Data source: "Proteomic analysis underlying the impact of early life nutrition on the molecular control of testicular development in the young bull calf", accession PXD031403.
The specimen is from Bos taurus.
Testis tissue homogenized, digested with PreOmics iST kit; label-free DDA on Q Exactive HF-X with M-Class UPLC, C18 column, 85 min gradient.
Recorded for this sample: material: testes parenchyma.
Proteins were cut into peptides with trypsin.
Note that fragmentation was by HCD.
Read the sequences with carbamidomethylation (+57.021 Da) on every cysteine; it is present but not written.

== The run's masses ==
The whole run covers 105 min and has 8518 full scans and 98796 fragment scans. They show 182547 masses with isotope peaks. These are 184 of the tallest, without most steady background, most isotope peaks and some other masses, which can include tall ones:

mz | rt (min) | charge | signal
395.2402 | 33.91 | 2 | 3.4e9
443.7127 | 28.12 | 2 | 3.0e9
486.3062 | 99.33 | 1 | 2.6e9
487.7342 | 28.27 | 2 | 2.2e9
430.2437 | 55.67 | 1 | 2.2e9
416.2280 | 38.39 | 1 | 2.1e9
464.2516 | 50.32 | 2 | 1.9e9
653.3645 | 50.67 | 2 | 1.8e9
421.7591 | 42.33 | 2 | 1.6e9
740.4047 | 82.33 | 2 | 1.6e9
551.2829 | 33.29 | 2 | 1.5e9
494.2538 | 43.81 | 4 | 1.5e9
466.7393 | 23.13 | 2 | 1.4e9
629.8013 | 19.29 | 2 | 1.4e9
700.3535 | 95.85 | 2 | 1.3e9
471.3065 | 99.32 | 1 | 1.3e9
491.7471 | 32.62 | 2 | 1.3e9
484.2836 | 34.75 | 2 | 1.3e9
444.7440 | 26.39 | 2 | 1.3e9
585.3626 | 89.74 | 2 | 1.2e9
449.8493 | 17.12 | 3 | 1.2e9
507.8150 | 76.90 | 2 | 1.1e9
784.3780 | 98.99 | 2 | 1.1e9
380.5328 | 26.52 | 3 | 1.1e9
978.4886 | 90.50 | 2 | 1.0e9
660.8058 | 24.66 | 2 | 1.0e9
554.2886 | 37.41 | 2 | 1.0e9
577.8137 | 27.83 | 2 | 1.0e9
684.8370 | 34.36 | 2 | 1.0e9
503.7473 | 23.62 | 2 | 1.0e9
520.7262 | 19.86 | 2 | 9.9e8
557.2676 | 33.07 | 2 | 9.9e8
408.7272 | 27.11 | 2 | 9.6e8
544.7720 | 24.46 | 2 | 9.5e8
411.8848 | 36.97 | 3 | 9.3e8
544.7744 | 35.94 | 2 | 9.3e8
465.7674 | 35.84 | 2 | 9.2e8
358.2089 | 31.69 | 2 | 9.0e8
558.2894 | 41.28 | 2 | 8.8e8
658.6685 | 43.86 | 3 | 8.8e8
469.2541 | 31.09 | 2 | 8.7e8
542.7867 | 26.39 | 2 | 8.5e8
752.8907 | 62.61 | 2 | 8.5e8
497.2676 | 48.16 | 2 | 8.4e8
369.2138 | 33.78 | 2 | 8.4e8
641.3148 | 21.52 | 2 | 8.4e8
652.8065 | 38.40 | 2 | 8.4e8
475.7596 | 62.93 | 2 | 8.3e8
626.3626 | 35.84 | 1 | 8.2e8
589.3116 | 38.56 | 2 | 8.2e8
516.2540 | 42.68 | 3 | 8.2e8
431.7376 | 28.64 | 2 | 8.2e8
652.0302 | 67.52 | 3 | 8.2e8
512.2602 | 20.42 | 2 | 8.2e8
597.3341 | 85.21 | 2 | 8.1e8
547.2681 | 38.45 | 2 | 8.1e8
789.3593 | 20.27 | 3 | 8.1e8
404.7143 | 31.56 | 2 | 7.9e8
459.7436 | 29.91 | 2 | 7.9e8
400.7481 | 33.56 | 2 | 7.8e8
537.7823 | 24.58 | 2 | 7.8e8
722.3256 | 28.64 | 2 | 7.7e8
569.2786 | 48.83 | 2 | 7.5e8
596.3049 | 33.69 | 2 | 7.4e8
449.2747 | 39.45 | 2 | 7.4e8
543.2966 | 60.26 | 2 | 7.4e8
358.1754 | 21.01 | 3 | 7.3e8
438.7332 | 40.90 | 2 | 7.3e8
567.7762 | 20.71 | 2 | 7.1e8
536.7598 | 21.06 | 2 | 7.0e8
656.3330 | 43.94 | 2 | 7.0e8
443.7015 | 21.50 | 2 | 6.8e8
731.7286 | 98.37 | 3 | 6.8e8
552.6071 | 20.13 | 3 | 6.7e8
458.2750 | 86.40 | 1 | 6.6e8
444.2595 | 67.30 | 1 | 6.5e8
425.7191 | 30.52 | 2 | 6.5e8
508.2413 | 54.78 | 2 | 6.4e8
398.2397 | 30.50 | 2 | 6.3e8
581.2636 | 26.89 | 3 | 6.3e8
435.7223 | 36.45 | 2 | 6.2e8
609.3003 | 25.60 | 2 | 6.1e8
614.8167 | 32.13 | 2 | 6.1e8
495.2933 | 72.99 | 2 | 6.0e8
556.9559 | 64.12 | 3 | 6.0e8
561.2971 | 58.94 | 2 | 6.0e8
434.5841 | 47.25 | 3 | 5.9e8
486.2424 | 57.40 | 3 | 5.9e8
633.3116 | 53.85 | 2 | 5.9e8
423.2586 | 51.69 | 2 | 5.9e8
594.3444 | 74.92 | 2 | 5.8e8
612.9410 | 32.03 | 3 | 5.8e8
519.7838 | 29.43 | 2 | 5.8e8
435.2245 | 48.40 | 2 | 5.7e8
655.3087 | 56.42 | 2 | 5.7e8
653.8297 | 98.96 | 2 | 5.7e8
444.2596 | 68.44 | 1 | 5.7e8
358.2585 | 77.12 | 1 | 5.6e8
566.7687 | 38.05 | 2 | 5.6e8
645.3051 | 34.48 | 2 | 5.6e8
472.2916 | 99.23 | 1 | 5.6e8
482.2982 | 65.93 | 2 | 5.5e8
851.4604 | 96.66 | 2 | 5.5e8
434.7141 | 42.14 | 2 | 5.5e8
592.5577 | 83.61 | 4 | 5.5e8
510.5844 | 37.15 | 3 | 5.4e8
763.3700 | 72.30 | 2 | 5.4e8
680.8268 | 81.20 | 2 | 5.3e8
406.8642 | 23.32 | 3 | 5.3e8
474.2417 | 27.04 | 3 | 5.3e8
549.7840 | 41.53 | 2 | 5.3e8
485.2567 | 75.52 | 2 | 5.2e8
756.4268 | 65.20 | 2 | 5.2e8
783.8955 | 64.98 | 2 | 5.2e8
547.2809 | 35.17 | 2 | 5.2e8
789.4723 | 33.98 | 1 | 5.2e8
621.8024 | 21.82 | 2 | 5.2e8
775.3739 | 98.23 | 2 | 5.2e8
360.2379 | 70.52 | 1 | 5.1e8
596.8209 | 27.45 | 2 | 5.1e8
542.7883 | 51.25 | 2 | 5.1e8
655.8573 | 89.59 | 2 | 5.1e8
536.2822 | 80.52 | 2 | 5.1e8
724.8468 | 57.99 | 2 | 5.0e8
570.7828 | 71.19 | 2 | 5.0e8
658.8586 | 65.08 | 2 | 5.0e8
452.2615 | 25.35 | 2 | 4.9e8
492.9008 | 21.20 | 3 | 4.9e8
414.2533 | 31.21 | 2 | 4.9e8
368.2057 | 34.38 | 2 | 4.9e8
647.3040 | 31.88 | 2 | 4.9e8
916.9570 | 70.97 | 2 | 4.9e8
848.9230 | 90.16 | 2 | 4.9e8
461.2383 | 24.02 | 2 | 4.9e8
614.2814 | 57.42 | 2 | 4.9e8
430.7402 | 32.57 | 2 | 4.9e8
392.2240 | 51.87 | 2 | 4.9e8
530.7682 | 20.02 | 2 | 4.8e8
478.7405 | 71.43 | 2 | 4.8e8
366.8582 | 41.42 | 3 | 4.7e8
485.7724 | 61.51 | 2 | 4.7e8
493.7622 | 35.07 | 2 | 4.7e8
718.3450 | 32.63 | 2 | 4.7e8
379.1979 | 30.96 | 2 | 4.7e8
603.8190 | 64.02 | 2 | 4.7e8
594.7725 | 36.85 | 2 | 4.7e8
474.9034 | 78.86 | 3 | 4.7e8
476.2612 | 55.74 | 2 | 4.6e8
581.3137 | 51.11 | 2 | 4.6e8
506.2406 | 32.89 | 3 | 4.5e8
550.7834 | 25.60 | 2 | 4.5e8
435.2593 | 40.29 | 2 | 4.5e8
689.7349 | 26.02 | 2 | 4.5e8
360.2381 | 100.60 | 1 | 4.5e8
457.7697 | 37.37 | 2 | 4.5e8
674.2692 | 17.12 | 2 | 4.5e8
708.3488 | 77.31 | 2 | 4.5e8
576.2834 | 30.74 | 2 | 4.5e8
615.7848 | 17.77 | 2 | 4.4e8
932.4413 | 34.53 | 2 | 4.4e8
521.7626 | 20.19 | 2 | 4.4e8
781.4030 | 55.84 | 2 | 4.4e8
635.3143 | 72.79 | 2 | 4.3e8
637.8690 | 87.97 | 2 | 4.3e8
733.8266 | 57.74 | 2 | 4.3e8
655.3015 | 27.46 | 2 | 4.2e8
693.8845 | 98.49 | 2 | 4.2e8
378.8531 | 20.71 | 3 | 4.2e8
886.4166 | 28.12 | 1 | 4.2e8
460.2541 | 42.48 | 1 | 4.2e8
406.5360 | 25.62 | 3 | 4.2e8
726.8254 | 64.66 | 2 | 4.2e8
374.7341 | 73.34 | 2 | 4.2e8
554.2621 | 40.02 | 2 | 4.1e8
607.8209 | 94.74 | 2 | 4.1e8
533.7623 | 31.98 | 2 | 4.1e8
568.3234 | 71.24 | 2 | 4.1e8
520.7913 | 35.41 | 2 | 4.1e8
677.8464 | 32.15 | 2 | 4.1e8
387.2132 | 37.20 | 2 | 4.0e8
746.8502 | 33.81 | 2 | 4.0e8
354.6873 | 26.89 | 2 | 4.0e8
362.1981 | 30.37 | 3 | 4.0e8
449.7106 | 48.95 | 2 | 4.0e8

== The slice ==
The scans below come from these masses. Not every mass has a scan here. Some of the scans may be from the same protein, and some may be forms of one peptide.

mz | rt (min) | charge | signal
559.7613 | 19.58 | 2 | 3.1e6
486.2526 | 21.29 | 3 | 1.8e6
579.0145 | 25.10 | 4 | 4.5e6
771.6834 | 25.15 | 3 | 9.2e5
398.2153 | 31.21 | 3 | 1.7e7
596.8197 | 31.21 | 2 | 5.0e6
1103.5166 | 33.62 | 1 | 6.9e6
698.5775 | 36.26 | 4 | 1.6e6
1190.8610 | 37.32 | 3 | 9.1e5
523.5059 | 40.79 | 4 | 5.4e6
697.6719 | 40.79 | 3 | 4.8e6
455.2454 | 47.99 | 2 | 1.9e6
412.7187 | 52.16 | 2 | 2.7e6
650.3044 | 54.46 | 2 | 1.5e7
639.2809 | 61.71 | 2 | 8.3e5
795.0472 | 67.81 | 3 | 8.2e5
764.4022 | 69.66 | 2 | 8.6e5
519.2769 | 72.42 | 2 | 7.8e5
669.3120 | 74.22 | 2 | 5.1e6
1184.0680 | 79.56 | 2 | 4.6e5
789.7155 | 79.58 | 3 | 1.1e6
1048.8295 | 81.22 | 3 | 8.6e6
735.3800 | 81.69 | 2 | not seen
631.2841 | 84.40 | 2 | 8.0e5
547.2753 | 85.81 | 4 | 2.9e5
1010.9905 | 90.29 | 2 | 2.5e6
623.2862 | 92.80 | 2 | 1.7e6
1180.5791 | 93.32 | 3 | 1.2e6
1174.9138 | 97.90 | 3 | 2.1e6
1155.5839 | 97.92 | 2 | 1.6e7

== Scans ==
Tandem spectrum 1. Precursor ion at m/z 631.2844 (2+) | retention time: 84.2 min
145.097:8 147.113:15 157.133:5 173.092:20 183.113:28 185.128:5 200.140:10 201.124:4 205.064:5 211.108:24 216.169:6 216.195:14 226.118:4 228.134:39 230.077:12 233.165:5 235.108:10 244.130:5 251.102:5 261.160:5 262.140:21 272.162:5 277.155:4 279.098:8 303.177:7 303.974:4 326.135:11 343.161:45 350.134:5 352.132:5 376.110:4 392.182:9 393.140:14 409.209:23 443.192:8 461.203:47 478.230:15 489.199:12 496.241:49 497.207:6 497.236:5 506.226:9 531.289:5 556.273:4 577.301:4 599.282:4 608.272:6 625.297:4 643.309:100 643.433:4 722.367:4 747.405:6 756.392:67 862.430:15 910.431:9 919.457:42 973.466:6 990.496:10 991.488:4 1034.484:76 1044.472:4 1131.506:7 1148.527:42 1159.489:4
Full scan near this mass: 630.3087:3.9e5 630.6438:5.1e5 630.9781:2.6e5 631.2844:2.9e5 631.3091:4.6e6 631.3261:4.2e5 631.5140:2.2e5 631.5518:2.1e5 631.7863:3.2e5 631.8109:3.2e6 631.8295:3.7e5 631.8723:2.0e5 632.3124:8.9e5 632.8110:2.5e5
Annotation:
147.113: y1
262.140: y2
722.367: y6
910.431: y8
205.064: b2
352.132: b3
244.130: y2-H2O
599.282: precursor-CH4SO^2+
Candidate sequences:
1. M[Oxidation]GFGMAEFLDK (prob. 0.85)
Source protein: Squalene synthase (FDFT1, Q32KR6)
Probable co-eluting peptide: LNDYIFSFDK/2 at m/z 631.31, with b2 228.134, b3 343.161, y3 409.209, y4 496.241, b4 506.226, y5 643.309, y6 756.392, y7 919.457, y8 1034.484, y9 1148.527

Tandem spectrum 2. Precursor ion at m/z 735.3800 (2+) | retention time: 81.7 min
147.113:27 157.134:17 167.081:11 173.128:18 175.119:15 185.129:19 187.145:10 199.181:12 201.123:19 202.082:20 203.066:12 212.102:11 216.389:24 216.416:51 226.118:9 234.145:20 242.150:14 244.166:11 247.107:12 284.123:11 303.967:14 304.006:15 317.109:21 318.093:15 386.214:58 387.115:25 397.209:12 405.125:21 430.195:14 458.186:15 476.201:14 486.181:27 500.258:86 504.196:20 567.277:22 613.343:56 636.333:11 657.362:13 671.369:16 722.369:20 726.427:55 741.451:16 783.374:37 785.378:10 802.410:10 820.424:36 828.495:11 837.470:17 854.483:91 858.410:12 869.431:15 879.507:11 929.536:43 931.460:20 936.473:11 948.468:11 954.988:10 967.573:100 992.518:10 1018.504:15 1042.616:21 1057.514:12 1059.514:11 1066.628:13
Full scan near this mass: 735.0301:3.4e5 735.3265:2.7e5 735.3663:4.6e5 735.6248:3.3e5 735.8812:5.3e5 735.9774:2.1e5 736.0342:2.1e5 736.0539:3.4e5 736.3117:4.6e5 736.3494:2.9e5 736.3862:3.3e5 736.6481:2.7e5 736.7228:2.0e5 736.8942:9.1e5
Annotation: -
Candidate sequences: unassigned
Some peaks fit a peptide that may have been co-isolated: SDDSVIQLLNPNR/2 at m/z 735.88, with y1 175.119, b2 203.066, b3 318.093, y3 386.214, b4 405.125, y4 500.258, b5 504.196, y5 613.343, y6 726.427, y7 854.483, y8 967.573

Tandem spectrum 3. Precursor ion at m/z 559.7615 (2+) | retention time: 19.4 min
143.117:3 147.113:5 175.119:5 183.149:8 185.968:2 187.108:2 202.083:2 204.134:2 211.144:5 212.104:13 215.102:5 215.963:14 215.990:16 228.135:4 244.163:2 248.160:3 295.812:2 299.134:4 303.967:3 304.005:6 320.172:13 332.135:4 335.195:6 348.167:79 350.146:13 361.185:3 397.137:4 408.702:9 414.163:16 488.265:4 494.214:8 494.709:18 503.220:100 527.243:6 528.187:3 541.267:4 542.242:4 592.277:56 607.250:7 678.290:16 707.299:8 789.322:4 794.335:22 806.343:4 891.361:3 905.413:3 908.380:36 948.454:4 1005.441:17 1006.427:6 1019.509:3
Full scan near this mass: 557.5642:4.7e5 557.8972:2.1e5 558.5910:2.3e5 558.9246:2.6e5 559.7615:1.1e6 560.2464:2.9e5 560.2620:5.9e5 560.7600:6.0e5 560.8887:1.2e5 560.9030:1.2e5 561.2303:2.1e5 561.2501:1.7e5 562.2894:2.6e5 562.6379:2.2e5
Annotation:
147.113: y1
248.160: y2
335.195: y3
592.277: y5
707.299: y6
794.335: y7
908.380: y8
1005.441: y9
503.220: y9^2+
211.144: b2
527.243: b5
891.361: y8-NH3
494.214: y9-H2O^2+
494.709: y9-NH3^2+
183.149: a2
202.083: int. NS
212.104: int. PN
299.134: int. PNS
414.163: int. PNSD
Candidate sequences:
1. IPNSDPCSTK (prob. 0.99)
Source protein: Squalene synthase (FDFT1, Q32KR6)
Probable co-eluting peptide: VDVQAGGCEGK/2 at m/z 560.26, with y2 204.134, b2 215.102, y6 607.250, y7 678.290, y8 806.343, y9 905.413

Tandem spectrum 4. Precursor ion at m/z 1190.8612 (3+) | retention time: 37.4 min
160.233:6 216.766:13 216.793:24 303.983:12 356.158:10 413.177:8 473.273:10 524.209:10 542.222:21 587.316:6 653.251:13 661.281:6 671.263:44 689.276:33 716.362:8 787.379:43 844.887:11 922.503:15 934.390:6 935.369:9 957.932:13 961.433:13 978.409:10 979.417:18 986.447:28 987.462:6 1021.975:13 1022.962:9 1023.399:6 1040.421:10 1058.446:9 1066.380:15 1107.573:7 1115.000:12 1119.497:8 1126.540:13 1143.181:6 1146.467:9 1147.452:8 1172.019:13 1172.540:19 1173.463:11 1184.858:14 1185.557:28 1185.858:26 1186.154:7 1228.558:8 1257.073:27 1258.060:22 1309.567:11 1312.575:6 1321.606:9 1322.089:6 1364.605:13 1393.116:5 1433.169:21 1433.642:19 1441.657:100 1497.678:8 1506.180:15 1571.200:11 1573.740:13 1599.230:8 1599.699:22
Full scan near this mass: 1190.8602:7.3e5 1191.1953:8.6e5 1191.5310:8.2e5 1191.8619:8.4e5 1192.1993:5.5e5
Annotation:
473.273: y5
587.316: y6
716.362: y7
1573.740: y15
787.379: y15^2+
844.887: y16^2+
957.932: y18^2+
986.447: y19^2+
1021.975: y20^2+
1115.000: y22^2+
1172.019: y23^2+
1257.073: y25^2+
1364.605: y27^2+
1393.116: y28^2+
1441.657: y29^2+
1506.180: y30^2+
1599.230: y32^2+
689.276: b8
1058.446: b12
1228.558: b14
1599.699: b18
1312.575: y26-NH3^2+
1433.169: y29-NH3^2+
1497.678: y30-NH3^2+
356.158: b5-H2O
413.177: b6-H2O
542.222: b7-H2O
671.263: b8-H2O
1040.421: b12-H2O
661.281: a8
1184.858: precursor-H2O^3+
Candidate sequences:
1. SGAGTGEEPGSQGLNGEAGPEDPSRETSAEENGPTAK (prob. 0.90)
Source protein: Protein phosphatase 1G (PPM1G, P79126)

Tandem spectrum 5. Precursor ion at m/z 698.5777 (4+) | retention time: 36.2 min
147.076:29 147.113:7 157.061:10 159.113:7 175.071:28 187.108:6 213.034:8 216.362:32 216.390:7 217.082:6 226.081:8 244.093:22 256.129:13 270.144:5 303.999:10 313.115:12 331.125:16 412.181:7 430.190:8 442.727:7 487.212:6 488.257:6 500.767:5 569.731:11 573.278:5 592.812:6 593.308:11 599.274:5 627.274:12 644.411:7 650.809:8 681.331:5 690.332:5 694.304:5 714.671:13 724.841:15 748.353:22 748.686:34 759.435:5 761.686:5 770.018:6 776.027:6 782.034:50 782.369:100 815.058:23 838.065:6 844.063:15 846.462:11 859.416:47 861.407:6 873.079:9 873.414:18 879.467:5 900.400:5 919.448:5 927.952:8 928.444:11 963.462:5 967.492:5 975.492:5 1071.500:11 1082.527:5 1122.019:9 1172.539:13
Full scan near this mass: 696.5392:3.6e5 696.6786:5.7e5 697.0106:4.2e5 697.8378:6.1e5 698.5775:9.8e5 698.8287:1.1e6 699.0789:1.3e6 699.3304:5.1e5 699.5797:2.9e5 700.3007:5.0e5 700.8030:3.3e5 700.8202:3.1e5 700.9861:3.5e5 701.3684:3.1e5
Annotation:
147.113: y1
644.411: y5
759.435: y6
846.462: y7
488.257: y8^2+
724.841: y13^2+
859.416: y16^2+
573.278: y16^3+
927.952: y17^2+
963.462: y18^2+
1071.500: y20^2+
714.671: y20^3+
1122.019: y21^2+
748.353: y21^3+
1172.539: y22^2+
782.034: y22^3+
815.058: y23^3+
844.063: y24^3+
873.079: y25^3+
175.071: b2
157.061: b2-H2O
244.093: b3-H2O
331.125: b4-H2O
430.190: b5-H2O
147.076: a2
159.113: int. SV-CO
187.108: int. SV
217.082: int. SE
270.144: int. PAT
748.686: y21^3+ iso1
782.369: y22^3+ iso1
873.414: y25^3+ iso1
Candidate sequences:
1. SSSSVTTSEAHPATPSSSDESDLERVK (prob. 0.99)
Source protein: Vasodilator-stimulated phosphoprotein (VASP, Q2TA49)

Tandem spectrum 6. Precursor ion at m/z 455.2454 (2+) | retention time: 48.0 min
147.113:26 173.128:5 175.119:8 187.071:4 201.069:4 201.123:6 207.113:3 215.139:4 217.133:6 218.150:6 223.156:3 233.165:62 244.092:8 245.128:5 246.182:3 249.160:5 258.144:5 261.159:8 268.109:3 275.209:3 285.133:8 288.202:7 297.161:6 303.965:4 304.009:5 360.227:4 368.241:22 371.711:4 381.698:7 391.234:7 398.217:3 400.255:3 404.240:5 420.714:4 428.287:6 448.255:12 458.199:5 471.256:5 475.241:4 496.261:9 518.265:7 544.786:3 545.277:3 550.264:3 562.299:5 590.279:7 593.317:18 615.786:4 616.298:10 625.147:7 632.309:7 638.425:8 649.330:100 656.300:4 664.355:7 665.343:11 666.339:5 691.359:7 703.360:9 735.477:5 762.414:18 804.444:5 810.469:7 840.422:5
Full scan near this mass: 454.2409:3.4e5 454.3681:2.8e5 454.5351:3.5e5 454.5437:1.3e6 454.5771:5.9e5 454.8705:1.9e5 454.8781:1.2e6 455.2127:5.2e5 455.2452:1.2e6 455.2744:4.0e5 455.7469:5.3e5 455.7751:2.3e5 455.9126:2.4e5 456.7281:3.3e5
Annotation:
147.113: y1
391.234: y3
448.255: y4
562.299: y5
649.330: y6
762.414: y7
261.159: b2
632.309: y6-NH3
233.165: a2
173.128: int. IS-CO
201.123: int. IS
217.133: int. PF-CO
245.128: int. PF
Candidate sequences:
1. FISNGPFK (prob. 0.99)
Source protein: Cadherin 11 (CDH11, A2VDQ6)
Probable co-eluting peptide: MDQFHLDDNVK/3 at m/z 454.54, with y2 246.182, y3 360.227, y5 590.279, y6 703.360, y7 840.422

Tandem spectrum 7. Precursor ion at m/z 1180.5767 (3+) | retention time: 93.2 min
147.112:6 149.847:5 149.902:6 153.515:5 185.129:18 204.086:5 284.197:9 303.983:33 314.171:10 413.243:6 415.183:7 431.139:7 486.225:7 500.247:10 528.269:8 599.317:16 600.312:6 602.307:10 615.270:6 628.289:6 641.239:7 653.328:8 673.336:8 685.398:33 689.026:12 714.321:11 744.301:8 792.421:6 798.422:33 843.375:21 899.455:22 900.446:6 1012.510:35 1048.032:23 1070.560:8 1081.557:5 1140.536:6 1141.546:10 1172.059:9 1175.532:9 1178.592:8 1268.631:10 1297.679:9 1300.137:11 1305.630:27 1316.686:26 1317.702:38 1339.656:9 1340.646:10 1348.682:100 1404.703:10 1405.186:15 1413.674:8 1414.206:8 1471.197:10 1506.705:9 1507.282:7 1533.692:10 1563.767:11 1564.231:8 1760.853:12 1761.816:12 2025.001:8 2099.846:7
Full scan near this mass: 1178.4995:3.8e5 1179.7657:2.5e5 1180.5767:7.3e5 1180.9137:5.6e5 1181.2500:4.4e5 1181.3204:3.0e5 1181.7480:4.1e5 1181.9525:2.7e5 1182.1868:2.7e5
Annotation:
685.398: y7
1070.560: y11
1297.679: y13
1563.767: y15
1012.510: y19^2+
1048.032: y20^2+
1300.137: y24^2+
1348.682: y25^2+
185.129: b2
284.197: b3
413.243: b4
528.269: b5
714.321: b7
843.375: b8
1316.686: y25-CH4SO^2+
1339.656: y25-H2O^2+
1404.703: y26-NH3^2+
415.183: int. AVED
431.139: int. EDAD
673.336: int. PPM[Oxidation]FLA
Candidate sequences:
1. IAVEDADEPPM[Oxidation]FLAPSYIHEVQENAAPGTVVGR via the M+1 peak (prob. 0.60)
2. IAVEDADEPP[Oxidation]MFLAPSYIHEVQENAAPGTVVGR via the M+1 peak (prob. 0.25)
3. IAVEDADEP[Oxidation]PMFLAPSYIHEVQENAAPGTVVGR via the M+1 peak (prob. 0.05)
Source protein: Cadherin 11 (CDH11, A2VDQ6)

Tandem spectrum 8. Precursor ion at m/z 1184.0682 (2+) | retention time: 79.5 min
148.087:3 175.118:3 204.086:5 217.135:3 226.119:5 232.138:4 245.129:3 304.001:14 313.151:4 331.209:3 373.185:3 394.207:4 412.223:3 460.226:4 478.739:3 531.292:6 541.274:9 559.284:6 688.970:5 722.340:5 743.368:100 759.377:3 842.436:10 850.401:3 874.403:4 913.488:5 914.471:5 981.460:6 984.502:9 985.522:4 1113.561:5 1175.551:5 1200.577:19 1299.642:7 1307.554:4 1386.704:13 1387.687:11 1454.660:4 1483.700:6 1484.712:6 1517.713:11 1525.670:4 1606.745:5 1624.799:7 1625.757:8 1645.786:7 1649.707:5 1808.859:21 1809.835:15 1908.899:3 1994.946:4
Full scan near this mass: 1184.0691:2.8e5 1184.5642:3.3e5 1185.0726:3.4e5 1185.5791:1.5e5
Annotation:
175.118: y1
232.138: y2
331.209: y3
743.368: y7
842.436: y8
913.488: y9
984.502: y10
1113.561: y11
1200.577: y12
1299.642: y13
1386.704: y14
1517.713: y15
759.377: y15^2+
1645.786: y16
1808.859: y17
1994.946: y19
245.129: b2
373.185: b3
460.226: b4
559.284: b5
722.340: b6
850.401: b7
981.460: b8
1454.660: b13
1525.670: b14
1624.799: b15
541.274: b5-H2O
1606.745: b15-H2O
217.135: a2
531.292: a5
1175.551: precursor-NH3^2+
226.119: int. PQ
313.151: int. PQS
Candidate sequences:
1. FPQSVYQMSVSEAAVPGEEVGR (prob. 0.99)
Source protein: Cadherin 11 (CDH11, A2VDQ6)

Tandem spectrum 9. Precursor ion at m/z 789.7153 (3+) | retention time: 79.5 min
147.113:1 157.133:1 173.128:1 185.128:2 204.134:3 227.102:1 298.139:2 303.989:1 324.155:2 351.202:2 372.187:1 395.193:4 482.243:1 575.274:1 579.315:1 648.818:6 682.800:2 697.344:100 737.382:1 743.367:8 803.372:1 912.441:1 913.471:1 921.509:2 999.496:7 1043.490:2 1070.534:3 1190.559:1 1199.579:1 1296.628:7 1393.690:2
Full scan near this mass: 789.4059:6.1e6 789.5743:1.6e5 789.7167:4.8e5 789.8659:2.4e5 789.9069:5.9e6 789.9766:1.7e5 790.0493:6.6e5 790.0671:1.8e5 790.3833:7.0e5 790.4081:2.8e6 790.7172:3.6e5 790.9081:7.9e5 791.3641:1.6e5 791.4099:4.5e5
Annotation:
743.367: y7
372.187: y7^2+
913.471: y9
Candidate sequences:
1. FPQSVYQMSVSEAAVPGEEVGR (prob. 0.60)
Source protein: Cadherin 11 (CDH11, A2VDQ6), if the peptide is right

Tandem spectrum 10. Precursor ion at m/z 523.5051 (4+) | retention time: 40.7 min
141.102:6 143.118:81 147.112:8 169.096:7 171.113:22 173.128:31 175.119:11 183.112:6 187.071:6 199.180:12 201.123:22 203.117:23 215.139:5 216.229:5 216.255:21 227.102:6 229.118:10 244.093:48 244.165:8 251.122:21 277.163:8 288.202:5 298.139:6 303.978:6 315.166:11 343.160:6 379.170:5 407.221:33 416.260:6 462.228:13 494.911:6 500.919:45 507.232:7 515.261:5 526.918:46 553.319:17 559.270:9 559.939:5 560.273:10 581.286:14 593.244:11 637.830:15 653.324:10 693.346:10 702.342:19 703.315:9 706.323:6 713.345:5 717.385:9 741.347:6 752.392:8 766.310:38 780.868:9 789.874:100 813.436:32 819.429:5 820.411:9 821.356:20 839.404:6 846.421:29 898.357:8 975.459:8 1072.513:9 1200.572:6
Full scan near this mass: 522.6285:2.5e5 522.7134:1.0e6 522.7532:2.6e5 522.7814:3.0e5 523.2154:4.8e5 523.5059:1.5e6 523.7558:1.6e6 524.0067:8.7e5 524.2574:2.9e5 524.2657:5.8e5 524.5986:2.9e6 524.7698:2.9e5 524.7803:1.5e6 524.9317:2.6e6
Annotation:
175.119: y1
288.202: y2
416.260: y3
553.319: y4
277.163: y4^2+
813.436: y6
407.221: y6^2+
1072.513: y9
1200.572: y10
741.347: y13^2+
789.874: y14^2+
526.918: y14^3+
839.404: y15^2+
559.939: y15^3+
171.113: b2
780.868: y14-H2O^2+
143.118: a2
244.093: int. GGE
343.160: int. GGEV
379.170: int. PGSH
507.232: int. PGSHQ
Candidate sequences:
1. GLGGEVPGSHQGSDPYHQLR (prob. 0.99)
Source protein: Transmembrane protein 205 (TMEM205, Q32L10)

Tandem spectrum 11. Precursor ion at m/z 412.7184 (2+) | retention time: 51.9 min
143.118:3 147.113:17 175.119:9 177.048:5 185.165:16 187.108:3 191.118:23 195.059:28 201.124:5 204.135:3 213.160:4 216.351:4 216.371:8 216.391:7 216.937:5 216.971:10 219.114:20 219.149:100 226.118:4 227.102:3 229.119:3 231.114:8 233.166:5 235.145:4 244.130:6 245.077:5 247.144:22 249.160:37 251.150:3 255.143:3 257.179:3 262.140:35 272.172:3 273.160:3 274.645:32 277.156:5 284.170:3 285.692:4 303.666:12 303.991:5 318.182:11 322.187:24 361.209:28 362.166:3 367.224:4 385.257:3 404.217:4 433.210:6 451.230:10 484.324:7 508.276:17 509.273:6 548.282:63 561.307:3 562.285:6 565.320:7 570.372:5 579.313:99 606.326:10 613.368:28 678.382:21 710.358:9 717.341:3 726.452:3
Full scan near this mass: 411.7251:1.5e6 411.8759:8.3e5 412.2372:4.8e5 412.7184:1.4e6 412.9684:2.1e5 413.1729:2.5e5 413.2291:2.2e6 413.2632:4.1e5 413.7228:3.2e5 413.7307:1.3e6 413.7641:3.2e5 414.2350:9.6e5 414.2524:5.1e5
Annotation:
147.113: y1
509.273: y4
255.143: y4^2+
606.326: y5
303.666: y5^2+
219.114: b2
244.130: y2-NH3
191.118: a2
Candidate sequences:
1. AFPFTNK (prob. 0.80)
Source protein: Lymphatic vessel endothelial hyaluronic acid receptor 1 (LYVE1, Q6UC88), if the peptide is right

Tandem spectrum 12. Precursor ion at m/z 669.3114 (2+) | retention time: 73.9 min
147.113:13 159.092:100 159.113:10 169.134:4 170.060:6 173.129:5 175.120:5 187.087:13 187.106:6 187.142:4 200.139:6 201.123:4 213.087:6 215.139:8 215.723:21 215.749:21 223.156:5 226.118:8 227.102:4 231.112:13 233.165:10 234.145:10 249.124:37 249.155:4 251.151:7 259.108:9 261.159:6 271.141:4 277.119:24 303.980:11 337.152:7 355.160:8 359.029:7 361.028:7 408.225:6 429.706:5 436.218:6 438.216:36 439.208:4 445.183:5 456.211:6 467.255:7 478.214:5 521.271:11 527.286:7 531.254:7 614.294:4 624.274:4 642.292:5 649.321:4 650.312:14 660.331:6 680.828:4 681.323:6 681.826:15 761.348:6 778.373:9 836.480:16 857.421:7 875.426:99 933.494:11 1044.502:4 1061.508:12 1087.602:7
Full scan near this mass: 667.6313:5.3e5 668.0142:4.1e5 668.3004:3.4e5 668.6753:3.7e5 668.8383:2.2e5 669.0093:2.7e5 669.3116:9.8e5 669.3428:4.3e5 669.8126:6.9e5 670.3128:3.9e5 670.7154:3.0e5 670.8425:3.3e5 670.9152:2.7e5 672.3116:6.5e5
Annotation:
147.113: y1
234.145: y2
521.271: y4
650.312: y5
778.373: y6
875.426: y7
438.216: y7^2+
1061.508: y8
531.254: y8^2+
277.119: b2
761.348: y6-NH3
857.421: y7-H2O
429.706: y7-NH3^2+
259.108: b2-H2O
445.183: b3-H2O
249.124: a2
226.118: int. PQ
337.152: int. PQE-H2O
355.160: int. PQE
456.211: int. PQET
642.292: int. PQETW
159.092: imm(W)
Candidate sequences:
1. EFWPQETWSK (prob. 0.99)
Source protein: Squalene synthase (FDFT1, Q32KR6)

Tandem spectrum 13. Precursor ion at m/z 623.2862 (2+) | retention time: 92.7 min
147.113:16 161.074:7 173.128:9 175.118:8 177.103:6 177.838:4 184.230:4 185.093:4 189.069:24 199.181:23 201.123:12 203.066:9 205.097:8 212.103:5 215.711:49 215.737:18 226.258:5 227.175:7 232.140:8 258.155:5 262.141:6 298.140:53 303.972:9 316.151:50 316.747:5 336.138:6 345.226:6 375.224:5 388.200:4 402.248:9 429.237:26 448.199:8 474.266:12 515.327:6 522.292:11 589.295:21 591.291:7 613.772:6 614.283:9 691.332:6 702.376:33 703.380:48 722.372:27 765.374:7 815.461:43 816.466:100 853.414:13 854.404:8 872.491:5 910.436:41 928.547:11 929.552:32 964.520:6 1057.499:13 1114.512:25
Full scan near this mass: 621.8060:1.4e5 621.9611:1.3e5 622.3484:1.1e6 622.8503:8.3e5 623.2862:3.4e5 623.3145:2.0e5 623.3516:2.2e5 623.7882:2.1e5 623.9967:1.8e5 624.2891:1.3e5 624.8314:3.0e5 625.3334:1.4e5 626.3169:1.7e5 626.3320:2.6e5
Compared with scan 1, the neutral mass is about 16.00 Da lighter. Recurring here: that scan's y1, y2, y6 and y8. Moved by the same mass: that scan's b2 to 189.069, b3 to 336.138.
Annotation:
147.113: y1
262.141: y2
375.224: y3
522.292: y4
722.372: y6
853.414: y7
910.436: y8
1057.499: y9
189.069: b2
336.138: b3
161.074: a2
614.283: precursor-H2O^2+
Candidate sequences:
1. MGFGMAEFLDK (prob. 0.99)
Source protein: Squalene synthase (FDFT1, Q32KR6)

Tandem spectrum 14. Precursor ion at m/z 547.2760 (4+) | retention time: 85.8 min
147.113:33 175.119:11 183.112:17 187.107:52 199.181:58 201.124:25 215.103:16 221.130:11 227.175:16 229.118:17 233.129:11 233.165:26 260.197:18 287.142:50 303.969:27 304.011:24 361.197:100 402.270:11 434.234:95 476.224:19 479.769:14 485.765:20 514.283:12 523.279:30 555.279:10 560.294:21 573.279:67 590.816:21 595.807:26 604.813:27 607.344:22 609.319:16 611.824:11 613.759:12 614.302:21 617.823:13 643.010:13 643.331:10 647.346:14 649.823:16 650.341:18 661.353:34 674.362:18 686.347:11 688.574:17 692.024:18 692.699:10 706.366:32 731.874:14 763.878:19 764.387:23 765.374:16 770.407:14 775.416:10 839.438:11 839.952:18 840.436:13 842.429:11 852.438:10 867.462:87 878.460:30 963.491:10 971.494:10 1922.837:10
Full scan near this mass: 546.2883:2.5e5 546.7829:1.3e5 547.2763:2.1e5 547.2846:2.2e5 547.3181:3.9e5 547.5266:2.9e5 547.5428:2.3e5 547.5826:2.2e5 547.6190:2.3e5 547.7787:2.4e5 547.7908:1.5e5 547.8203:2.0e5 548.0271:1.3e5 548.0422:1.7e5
Annotation:
175.119: y1
361.197: y2
476.224: y3
573.279: y4
287.142: y4^2+
479.769: b8^2+
523.279: b9^2+
604.813: b10^2+
661.353: b11^2+
514.283: b9-H2O^2+
595.807: b10-H2O^2+
Candidate sequences:
1. VPLLHNFHSYLYEPDWR (prob. 0.99)
Source protein: Squalene synthase (FDFT1, Q32KR6)

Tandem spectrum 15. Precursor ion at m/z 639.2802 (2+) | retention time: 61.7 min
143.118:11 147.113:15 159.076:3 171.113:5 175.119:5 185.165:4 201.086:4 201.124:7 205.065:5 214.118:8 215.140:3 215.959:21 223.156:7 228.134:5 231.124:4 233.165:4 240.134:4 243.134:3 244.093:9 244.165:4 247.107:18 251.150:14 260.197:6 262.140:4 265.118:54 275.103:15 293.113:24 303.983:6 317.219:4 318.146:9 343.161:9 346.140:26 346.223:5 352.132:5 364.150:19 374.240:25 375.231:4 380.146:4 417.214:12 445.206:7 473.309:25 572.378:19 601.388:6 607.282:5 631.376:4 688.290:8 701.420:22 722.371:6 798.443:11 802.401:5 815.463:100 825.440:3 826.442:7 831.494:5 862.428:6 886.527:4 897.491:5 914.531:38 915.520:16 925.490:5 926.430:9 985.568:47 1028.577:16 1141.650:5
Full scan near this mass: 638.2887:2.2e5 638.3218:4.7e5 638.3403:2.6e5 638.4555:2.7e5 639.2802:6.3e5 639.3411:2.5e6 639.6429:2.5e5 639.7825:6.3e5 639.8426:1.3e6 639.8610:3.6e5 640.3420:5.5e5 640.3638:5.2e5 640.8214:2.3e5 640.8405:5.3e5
Compared with scan 1, this peptide measures about 15.99 Da heavier. Shared peaks include that scan's b2, b3, y1, y2 and y6. Shifted by that mass: scan 1's y8 to 926.430.
Annotation:
147.113: y1
262.140: y2
722.371: y6
926.430: y8
205.065: b2
352.132: b3
862.428: y8-CH4SO
607.282: precursor-CH4SO^2+
Candidate sequences:
1. M[Oxidation]GFGM[Oxidation]AEFLDK (prob. 0.90)
Source protein: Squalene synthase (FDFT1, Q32KR6)
Probable co-eluting peptide: EYAVNEVVGGIK/2 at m/z 639.34, with y2 260.197, b2 293.113, y3 317.219, b3 364.150, y4 374.240, y5 473.309, y6 572.378, y7 701.420, y8 815.463, y9 914.531, y10 985.568

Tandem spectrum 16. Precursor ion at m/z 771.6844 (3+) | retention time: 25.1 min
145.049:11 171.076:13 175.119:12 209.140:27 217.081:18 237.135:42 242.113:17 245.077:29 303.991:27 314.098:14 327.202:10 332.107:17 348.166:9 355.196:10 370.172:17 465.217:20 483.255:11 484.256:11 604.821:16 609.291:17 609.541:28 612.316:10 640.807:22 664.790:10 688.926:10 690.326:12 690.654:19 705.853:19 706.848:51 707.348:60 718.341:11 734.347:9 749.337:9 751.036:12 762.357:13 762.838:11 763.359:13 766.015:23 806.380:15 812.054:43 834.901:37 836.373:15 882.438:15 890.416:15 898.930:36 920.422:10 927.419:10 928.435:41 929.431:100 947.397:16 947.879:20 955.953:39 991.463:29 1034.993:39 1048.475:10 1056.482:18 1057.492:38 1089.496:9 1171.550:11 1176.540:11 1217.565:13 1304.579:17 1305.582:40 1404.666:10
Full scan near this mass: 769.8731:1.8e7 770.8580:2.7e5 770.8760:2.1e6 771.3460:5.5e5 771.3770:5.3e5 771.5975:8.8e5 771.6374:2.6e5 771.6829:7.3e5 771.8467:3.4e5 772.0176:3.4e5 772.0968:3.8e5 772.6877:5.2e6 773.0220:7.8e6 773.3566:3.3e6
Annotation:
175.119: y1
882.438: y8
604.821: y11^2+
705.853: y13^2+
834.901: y15^2+
898.930: y16^2+
955.953: y17^2+
991.463: y18^2+
1034.993: y19^2+
690.326: y19^3+
245.077: b2
332.107: b3
890.416: y16-NH3^2+
314.098: b3-H2O
217.081: a2
766.015: precursor-NH3^3+
690.654: y19^3+ iso1
Candidate sequences:
1. DESANQEESDARVPAHSESVR (prob. 0.90)
Source protein: Vasodilator-stimulated phosphoprotein (VASP, Q2TA49)

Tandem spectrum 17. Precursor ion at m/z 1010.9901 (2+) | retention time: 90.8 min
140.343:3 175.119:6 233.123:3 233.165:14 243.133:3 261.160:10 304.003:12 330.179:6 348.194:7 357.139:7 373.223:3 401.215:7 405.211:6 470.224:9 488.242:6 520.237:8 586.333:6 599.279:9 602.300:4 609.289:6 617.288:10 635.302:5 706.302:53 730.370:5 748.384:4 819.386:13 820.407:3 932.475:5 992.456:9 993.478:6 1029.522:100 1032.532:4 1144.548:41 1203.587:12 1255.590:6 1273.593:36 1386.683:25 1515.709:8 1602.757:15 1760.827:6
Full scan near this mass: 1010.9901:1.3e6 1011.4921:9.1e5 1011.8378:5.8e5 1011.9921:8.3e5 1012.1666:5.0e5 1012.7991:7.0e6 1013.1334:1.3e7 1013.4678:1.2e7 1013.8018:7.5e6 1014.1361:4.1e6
Annotation:
175.119: y1
405.211: y3
520.237: y4
706.302: y6
819.386: y7
932.475: y8
1029.522: y9
1144.548: y10
1273.593: y11
1386.683: y12
1515.709: y13
1602.757: y14
1760.827: y16
261.160: b2
348.194: b3
635.302: b6
748.384: b7
992.456: b9
1255.590: y11-H2O
330.179: b3-H2O
401.215: b4-H2O
488.242: b5-H2O
617.288: b6-H2O
730.370: b7-H2O
233.165: a2
243.133: int. EL
Candidate sequences:
1. LFSASELEDPLIGEDTER (prob. 0.99)
Source protein: a variant or close relative of Squalene synthase (FDFT1, Q32KR6)

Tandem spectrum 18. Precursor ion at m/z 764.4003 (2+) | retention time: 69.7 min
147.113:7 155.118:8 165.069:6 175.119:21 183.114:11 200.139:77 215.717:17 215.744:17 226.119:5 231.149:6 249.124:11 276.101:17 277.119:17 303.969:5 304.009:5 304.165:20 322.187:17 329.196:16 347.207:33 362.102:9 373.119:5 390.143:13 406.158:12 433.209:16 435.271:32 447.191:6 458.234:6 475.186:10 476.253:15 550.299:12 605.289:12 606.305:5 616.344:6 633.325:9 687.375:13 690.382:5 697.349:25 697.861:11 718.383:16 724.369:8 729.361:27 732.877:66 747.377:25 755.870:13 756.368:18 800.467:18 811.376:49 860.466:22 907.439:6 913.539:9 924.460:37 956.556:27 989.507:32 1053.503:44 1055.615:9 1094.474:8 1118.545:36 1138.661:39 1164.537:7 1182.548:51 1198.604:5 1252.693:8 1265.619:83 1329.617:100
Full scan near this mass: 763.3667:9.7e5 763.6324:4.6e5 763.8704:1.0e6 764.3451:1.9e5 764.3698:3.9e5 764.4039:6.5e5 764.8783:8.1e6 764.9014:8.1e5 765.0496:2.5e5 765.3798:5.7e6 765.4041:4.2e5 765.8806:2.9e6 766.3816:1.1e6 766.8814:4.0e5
Annotation:
175.119: y1
304.165: y2
616.344: y5
687.375: y6
800.467: y7
913.539: y8
1138.661: y10
1252.693: y11
276.101: b2
390.143: b3
373.119: b3-NH3
Candidate sequences:
1. M[Oxidation]QNPQILAALQER (prob. 0.90)
Source protein: Nucleosome assembly protein 1-like 1 (NAP1L1, A6H767)

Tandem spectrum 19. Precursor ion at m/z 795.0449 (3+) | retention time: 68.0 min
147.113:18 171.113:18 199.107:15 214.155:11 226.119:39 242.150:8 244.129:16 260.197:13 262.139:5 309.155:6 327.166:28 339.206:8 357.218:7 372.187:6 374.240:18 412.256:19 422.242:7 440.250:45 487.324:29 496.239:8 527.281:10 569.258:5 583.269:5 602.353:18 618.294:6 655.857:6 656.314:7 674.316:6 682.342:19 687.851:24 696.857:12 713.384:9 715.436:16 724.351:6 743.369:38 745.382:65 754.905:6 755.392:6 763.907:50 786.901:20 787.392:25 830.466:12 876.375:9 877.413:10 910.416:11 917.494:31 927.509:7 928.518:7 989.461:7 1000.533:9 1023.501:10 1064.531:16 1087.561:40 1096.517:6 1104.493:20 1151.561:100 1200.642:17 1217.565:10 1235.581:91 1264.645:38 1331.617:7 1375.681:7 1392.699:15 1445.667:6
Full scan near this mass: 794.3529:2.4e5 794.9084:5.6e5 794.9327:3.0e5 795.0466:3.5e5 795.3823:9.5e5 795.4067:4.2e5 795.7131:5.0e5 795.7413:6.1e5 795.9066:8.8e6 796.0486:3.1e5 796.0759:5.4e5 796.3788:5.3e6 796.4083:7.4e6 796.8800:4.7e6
Annotation:
743.369: y7
372.187: y7^2+
1096.517: y11-NH3
Candidate sequences:
1. FPQSVYQM[Oxidation]SVSEAAVPGEEVGR (prob. 0.60)
Source protein: Cadherin 11 (CDH11, A2VDQ6), if the peptide is right

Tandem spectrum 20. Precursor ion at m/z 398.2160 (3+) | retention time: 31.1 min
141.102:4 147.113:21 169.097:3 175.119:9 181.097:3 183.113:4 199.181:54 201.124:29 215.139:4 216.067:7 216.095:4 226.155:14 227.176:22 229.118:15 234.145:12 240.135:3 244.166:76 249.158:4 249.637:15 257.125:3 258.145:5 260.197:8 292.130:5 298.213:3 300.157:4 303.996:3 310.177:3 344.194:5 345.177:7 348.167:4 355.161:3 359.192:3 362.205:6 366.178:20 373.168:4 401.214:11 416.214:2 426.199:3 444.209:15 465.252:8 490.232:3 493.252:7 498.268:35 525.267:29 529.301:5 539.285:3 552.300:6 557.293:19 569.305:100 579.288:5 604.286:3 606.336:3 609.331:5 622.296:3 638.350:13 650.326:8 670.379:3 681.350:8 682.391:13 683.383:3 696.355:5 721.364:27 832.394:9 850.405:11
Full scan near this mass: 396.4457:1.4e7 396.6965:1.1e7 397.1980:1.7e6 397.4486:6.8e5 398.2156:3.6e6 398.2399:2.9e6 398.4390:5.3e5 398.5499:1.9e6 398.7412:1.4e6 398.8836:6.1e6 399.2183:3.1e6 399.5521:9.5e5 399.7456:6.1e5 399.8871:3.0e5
Annotation:
147.113: y1
244.166: y2
359.192: y3
609.331: y5
229.118: b2
300.157: b3
721.364: b7
226.155: y2-H2O
201.124: a2
257.125: int. AAN
366.178: int. HID
Candidate sequences:
1. VEAANVHIDPK (prob. 0.99)
Source protein: Cadherin 11 (CDH11, A2VDQ6)

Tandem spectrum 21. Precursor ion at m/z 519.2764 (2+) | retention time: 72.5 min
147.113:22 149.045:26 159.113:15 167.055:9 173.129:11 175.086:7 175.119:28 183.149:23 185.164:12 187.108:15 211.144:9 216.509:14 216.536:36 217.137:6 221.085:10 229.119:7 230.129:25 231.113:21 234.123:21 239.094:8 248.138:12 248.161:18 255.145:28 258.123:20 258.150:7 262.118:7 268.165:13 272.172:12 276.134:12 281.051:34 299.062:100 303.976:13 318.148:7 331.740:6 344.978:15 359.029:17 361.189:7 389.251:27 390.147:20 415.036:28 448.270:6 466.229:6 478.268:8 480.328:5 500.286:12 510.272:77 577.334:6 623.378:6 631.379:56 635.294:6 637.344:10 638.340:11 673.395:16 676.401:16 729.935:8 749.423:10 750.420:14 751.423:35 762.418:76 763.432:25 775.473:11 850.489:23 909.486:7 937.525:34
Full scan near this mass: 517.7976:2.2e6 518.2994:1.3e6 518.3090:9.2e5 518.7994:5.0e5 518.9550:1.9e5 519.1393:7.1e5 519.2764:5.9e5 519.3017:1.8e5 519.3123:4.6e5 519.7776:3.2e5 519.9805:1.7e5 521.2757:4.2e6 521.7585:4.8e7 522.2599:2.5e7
Annotation:
175.119: y1
389.251: y3
631.379: y5
762.418: y6
909.486: y7
276.134: b2
500.286: y4-H2O
258.123: b2-H2O
390.147: b3-NH3
248.138: a2
510.272: precursor-H2O^2+
Candidate sequences:
1. QFMLETLR (prob. 0.98)
Source protein: Hyaluronidase-2 (HYAL2, Q8SQG8)

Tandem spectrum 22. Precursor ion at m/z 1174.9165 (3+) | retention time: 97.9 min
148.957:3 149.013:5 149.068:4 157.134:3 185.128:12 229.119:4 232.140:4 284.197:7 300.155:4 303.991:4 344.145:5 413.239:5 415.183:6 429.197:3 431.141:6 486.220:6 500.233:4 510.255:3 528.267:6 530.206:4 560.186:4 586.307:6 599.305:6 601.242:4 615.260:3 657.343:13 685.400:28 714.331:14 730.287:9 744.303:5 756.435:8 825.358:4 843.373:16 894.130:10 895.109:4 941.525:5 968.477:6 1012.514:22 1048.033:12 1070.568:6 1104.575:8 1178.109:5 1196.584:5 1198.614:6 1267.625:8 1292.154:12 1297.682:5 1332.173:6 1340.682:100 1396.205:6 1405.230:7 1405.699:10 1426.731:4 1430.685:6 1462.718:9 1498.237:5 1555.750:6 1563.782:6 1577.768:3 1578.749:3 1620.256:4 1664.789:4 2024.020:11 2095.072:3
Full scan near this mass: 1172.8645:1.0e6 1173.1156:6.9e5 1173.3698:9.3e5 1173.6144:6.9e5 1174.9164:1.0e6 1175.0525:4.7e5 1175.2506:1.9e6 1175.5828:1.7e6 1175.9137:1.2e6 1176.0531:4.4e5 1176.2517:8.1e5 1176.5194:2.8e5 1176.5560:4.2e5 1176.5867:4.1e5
Annotation:
232.140: y2
685.400: y7
756.435: y8
941.525: y10
1070.568: y11
1198.614: y12
1297.682: y13
1426.731: y14
1563.782: y15
2024.020: y19
1012.514: y19^2+
2095.072: y20
1048.033: y20^2+
1104.575: y21^2+
1178.109: y22^2+
1292.154: y24^2+
1340.682: y25^2+
1462.718: y27^2+
1498.237: y28^2+
1555.750: y29^2+
1620.256: y30^2+
185.128: b2
284.197: b3
413.239: b4
528.267: b5
599.305: b6
714.331: b7
843.373: b8
1332.173: y25-NH3^2+
1396.205: y26-H2O^2+
510.255: b5-H2O
825.358: b8-H2O
1578.749: b15-H2O
157.134: a2
229.119: int. VE
300.155: int. AVE
344.145: int. VED
415.183: int. AVED
431.141: int. EDAD
486.220: int. EVQE
586.307: int. PPMFL
657.343: int. PPMFLA
Candidate sequences:
1. IAVEDADEPPMFLAPSYIHEVQENAAPGTVVGR (prob. 0.99)
Source protein: Cadherin 11 (CDH11, A2VDQ6)

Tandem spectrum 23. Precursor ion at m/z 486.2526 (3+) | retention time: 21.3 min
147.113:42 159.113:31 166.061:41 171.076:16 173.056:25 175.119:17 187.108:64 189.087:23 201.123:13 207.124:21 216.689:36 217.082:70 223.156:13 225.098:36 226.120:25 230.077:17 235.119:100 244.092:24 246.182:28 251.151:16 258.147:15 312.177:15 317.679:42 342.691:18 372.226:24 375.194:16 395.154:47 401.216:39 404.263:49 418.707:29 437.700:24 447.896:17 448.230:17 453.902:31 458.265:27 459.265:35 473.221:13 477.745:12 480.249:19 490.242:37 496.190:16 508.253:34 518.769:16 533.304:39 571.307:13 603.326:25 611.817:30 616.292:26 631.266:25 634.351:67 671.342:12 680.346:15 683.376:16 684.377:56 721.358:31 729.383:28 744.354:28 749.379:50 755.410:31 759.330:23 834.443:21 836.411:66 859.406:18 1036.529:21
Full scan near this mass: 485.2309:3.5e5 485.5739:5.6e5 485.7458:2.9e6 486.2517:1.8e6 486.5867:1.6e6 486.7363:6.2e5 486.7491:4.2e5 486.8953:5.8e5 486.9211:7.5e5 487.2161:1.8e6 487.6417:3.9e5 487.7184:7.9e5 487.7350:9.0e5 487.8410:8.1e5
Annotation:
147.113: y1
404.263: y3
533.304: y4
634.351: y5
317.679: y5^2+
749.379: y6
375.194: y6^2+
836.411: y7
418.707: y7^2+
1036.529: y9
518.769: y9^2+
611.817: y11^2+
680.346: y12^2+
453.902: y12^3+
235.119: b2
508.253: b5
671.342: y12-H2O^2+
490.242: b5-H2O
603.326: b6-H2O
207.124: a2
480.249: precursor-H2O^3+
Candidate sequences:
1. PHSVSLSDTETRK (prob. 0.99)
Source protein: Vesicle-associated membrane protein-associated protein A (VAPA, Q0VCY1)

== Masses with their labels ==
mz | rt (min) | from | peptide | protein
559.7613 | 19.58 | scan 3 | IPNSDPCSTK | FDFT1
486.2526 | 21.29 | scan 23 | PHSVSLSDTETRK | VAPA
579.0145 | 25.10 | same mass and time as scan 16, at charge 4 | DESANQEESDARVPAHSESVR | VASP
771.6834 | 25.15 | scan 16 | DESANQEESDARVPAHSESVR | VASP
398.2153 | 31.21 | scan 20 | VEAANVHIDPK | CDH11
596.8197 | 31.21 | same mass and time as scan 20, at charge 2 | VEAANVHIDPK | CDH11
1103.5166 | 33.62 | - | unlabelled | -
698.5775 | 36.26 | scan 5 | SSSSVTTSEAHPATPSSSDESDLERVK | VASP
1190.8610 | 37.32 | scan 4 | SGAGTGEEPGSQGLNGEAGPEDPSRETSAEENGPTAK | PPM1G
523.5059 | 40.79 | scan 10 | GLGGEVPGSHQGSDPYHQLR | TMEM205
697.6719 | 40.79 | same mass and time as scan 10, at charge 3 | GLGGEVPGSHQGSDPYHQLR | TMEM205
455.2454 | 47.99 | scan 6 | FISNGPFK | CDH11
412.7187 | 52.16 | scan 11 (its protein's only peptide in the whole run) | AFPFTNK (uncertain) | LYVE1, if the peptide is right (rests on one peptide)
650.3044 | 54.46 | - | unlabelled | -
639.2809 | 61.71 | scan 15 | M[Oxidation]GFGM[Oxidation]AEFLDK | FDFT1
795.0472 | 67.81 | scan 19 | FPQSVYQM[Oxidation]SVSEAAVPGEEVGR (uncertain) | CDH11, if the peptide is right
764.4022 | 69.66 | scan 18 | M[Oxidation]QNPQILAALQER | NAP1L1
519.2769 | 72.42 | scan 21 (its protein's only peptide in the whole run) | QFMLETLR | HYAL2 (rests on one peptide)
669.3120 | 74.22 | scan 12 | EFWPQETWSK | FDFT1
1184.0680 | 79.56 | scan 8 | FPQSVYQMSVSEAAVPGEEVGR | CDH11
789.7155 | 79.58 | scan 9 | FPQSVYQMSVSEAAVPGEEVGR (uncertain) | CDH11, if the peptide is right
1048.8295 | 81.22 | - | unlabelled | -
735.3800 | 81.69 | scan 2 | unlabelled | -
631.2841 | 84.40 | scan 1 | M[Oxidation]GFGMAEFLDK | FDFT1
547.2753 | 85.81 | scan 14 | VPLLHNFHSYLYEPDWR | FDFT1
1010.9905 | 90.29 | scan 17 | LFSASELEDPLIGEDTER | a variant or close relative of FDFT1
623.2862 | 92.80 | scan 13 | MGFGMAEFLDK | FDFT1
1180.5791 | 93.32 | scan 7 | IAVEDADEPPM[Oxidation]FLAPSYIHEVQENAAPGTVVGR via the M+1 peak (site uncertain) | CDH11
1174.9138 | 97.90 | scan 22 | IAVEDADEPPMFLAPSYIHEVQENAAPGTVVGR | CDH11
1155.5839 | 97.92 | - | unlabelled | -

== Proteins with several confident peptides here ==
- Scans 1, 3, 12, 13, 14, 15 and 17: 5 peptides of Squalene synthase (FDFT1, Q32KR6) or of its close relatives.
- Scans 5 and 16: 2 peptides of Vasodilator-stimulated phosphoprotein (VASP, Q2TA49). These scans cover residues 290-310 and 325-351 of its 383 residues.
- Scans 6, 7, 8, 20 and 22: 4 peptides of Cadherin 11 (CDH11, A2VDQ6). These scans cover residues 268-289, 347-365 and 372-404 of its 796 residues. Scans 9 and 19 may belong here too.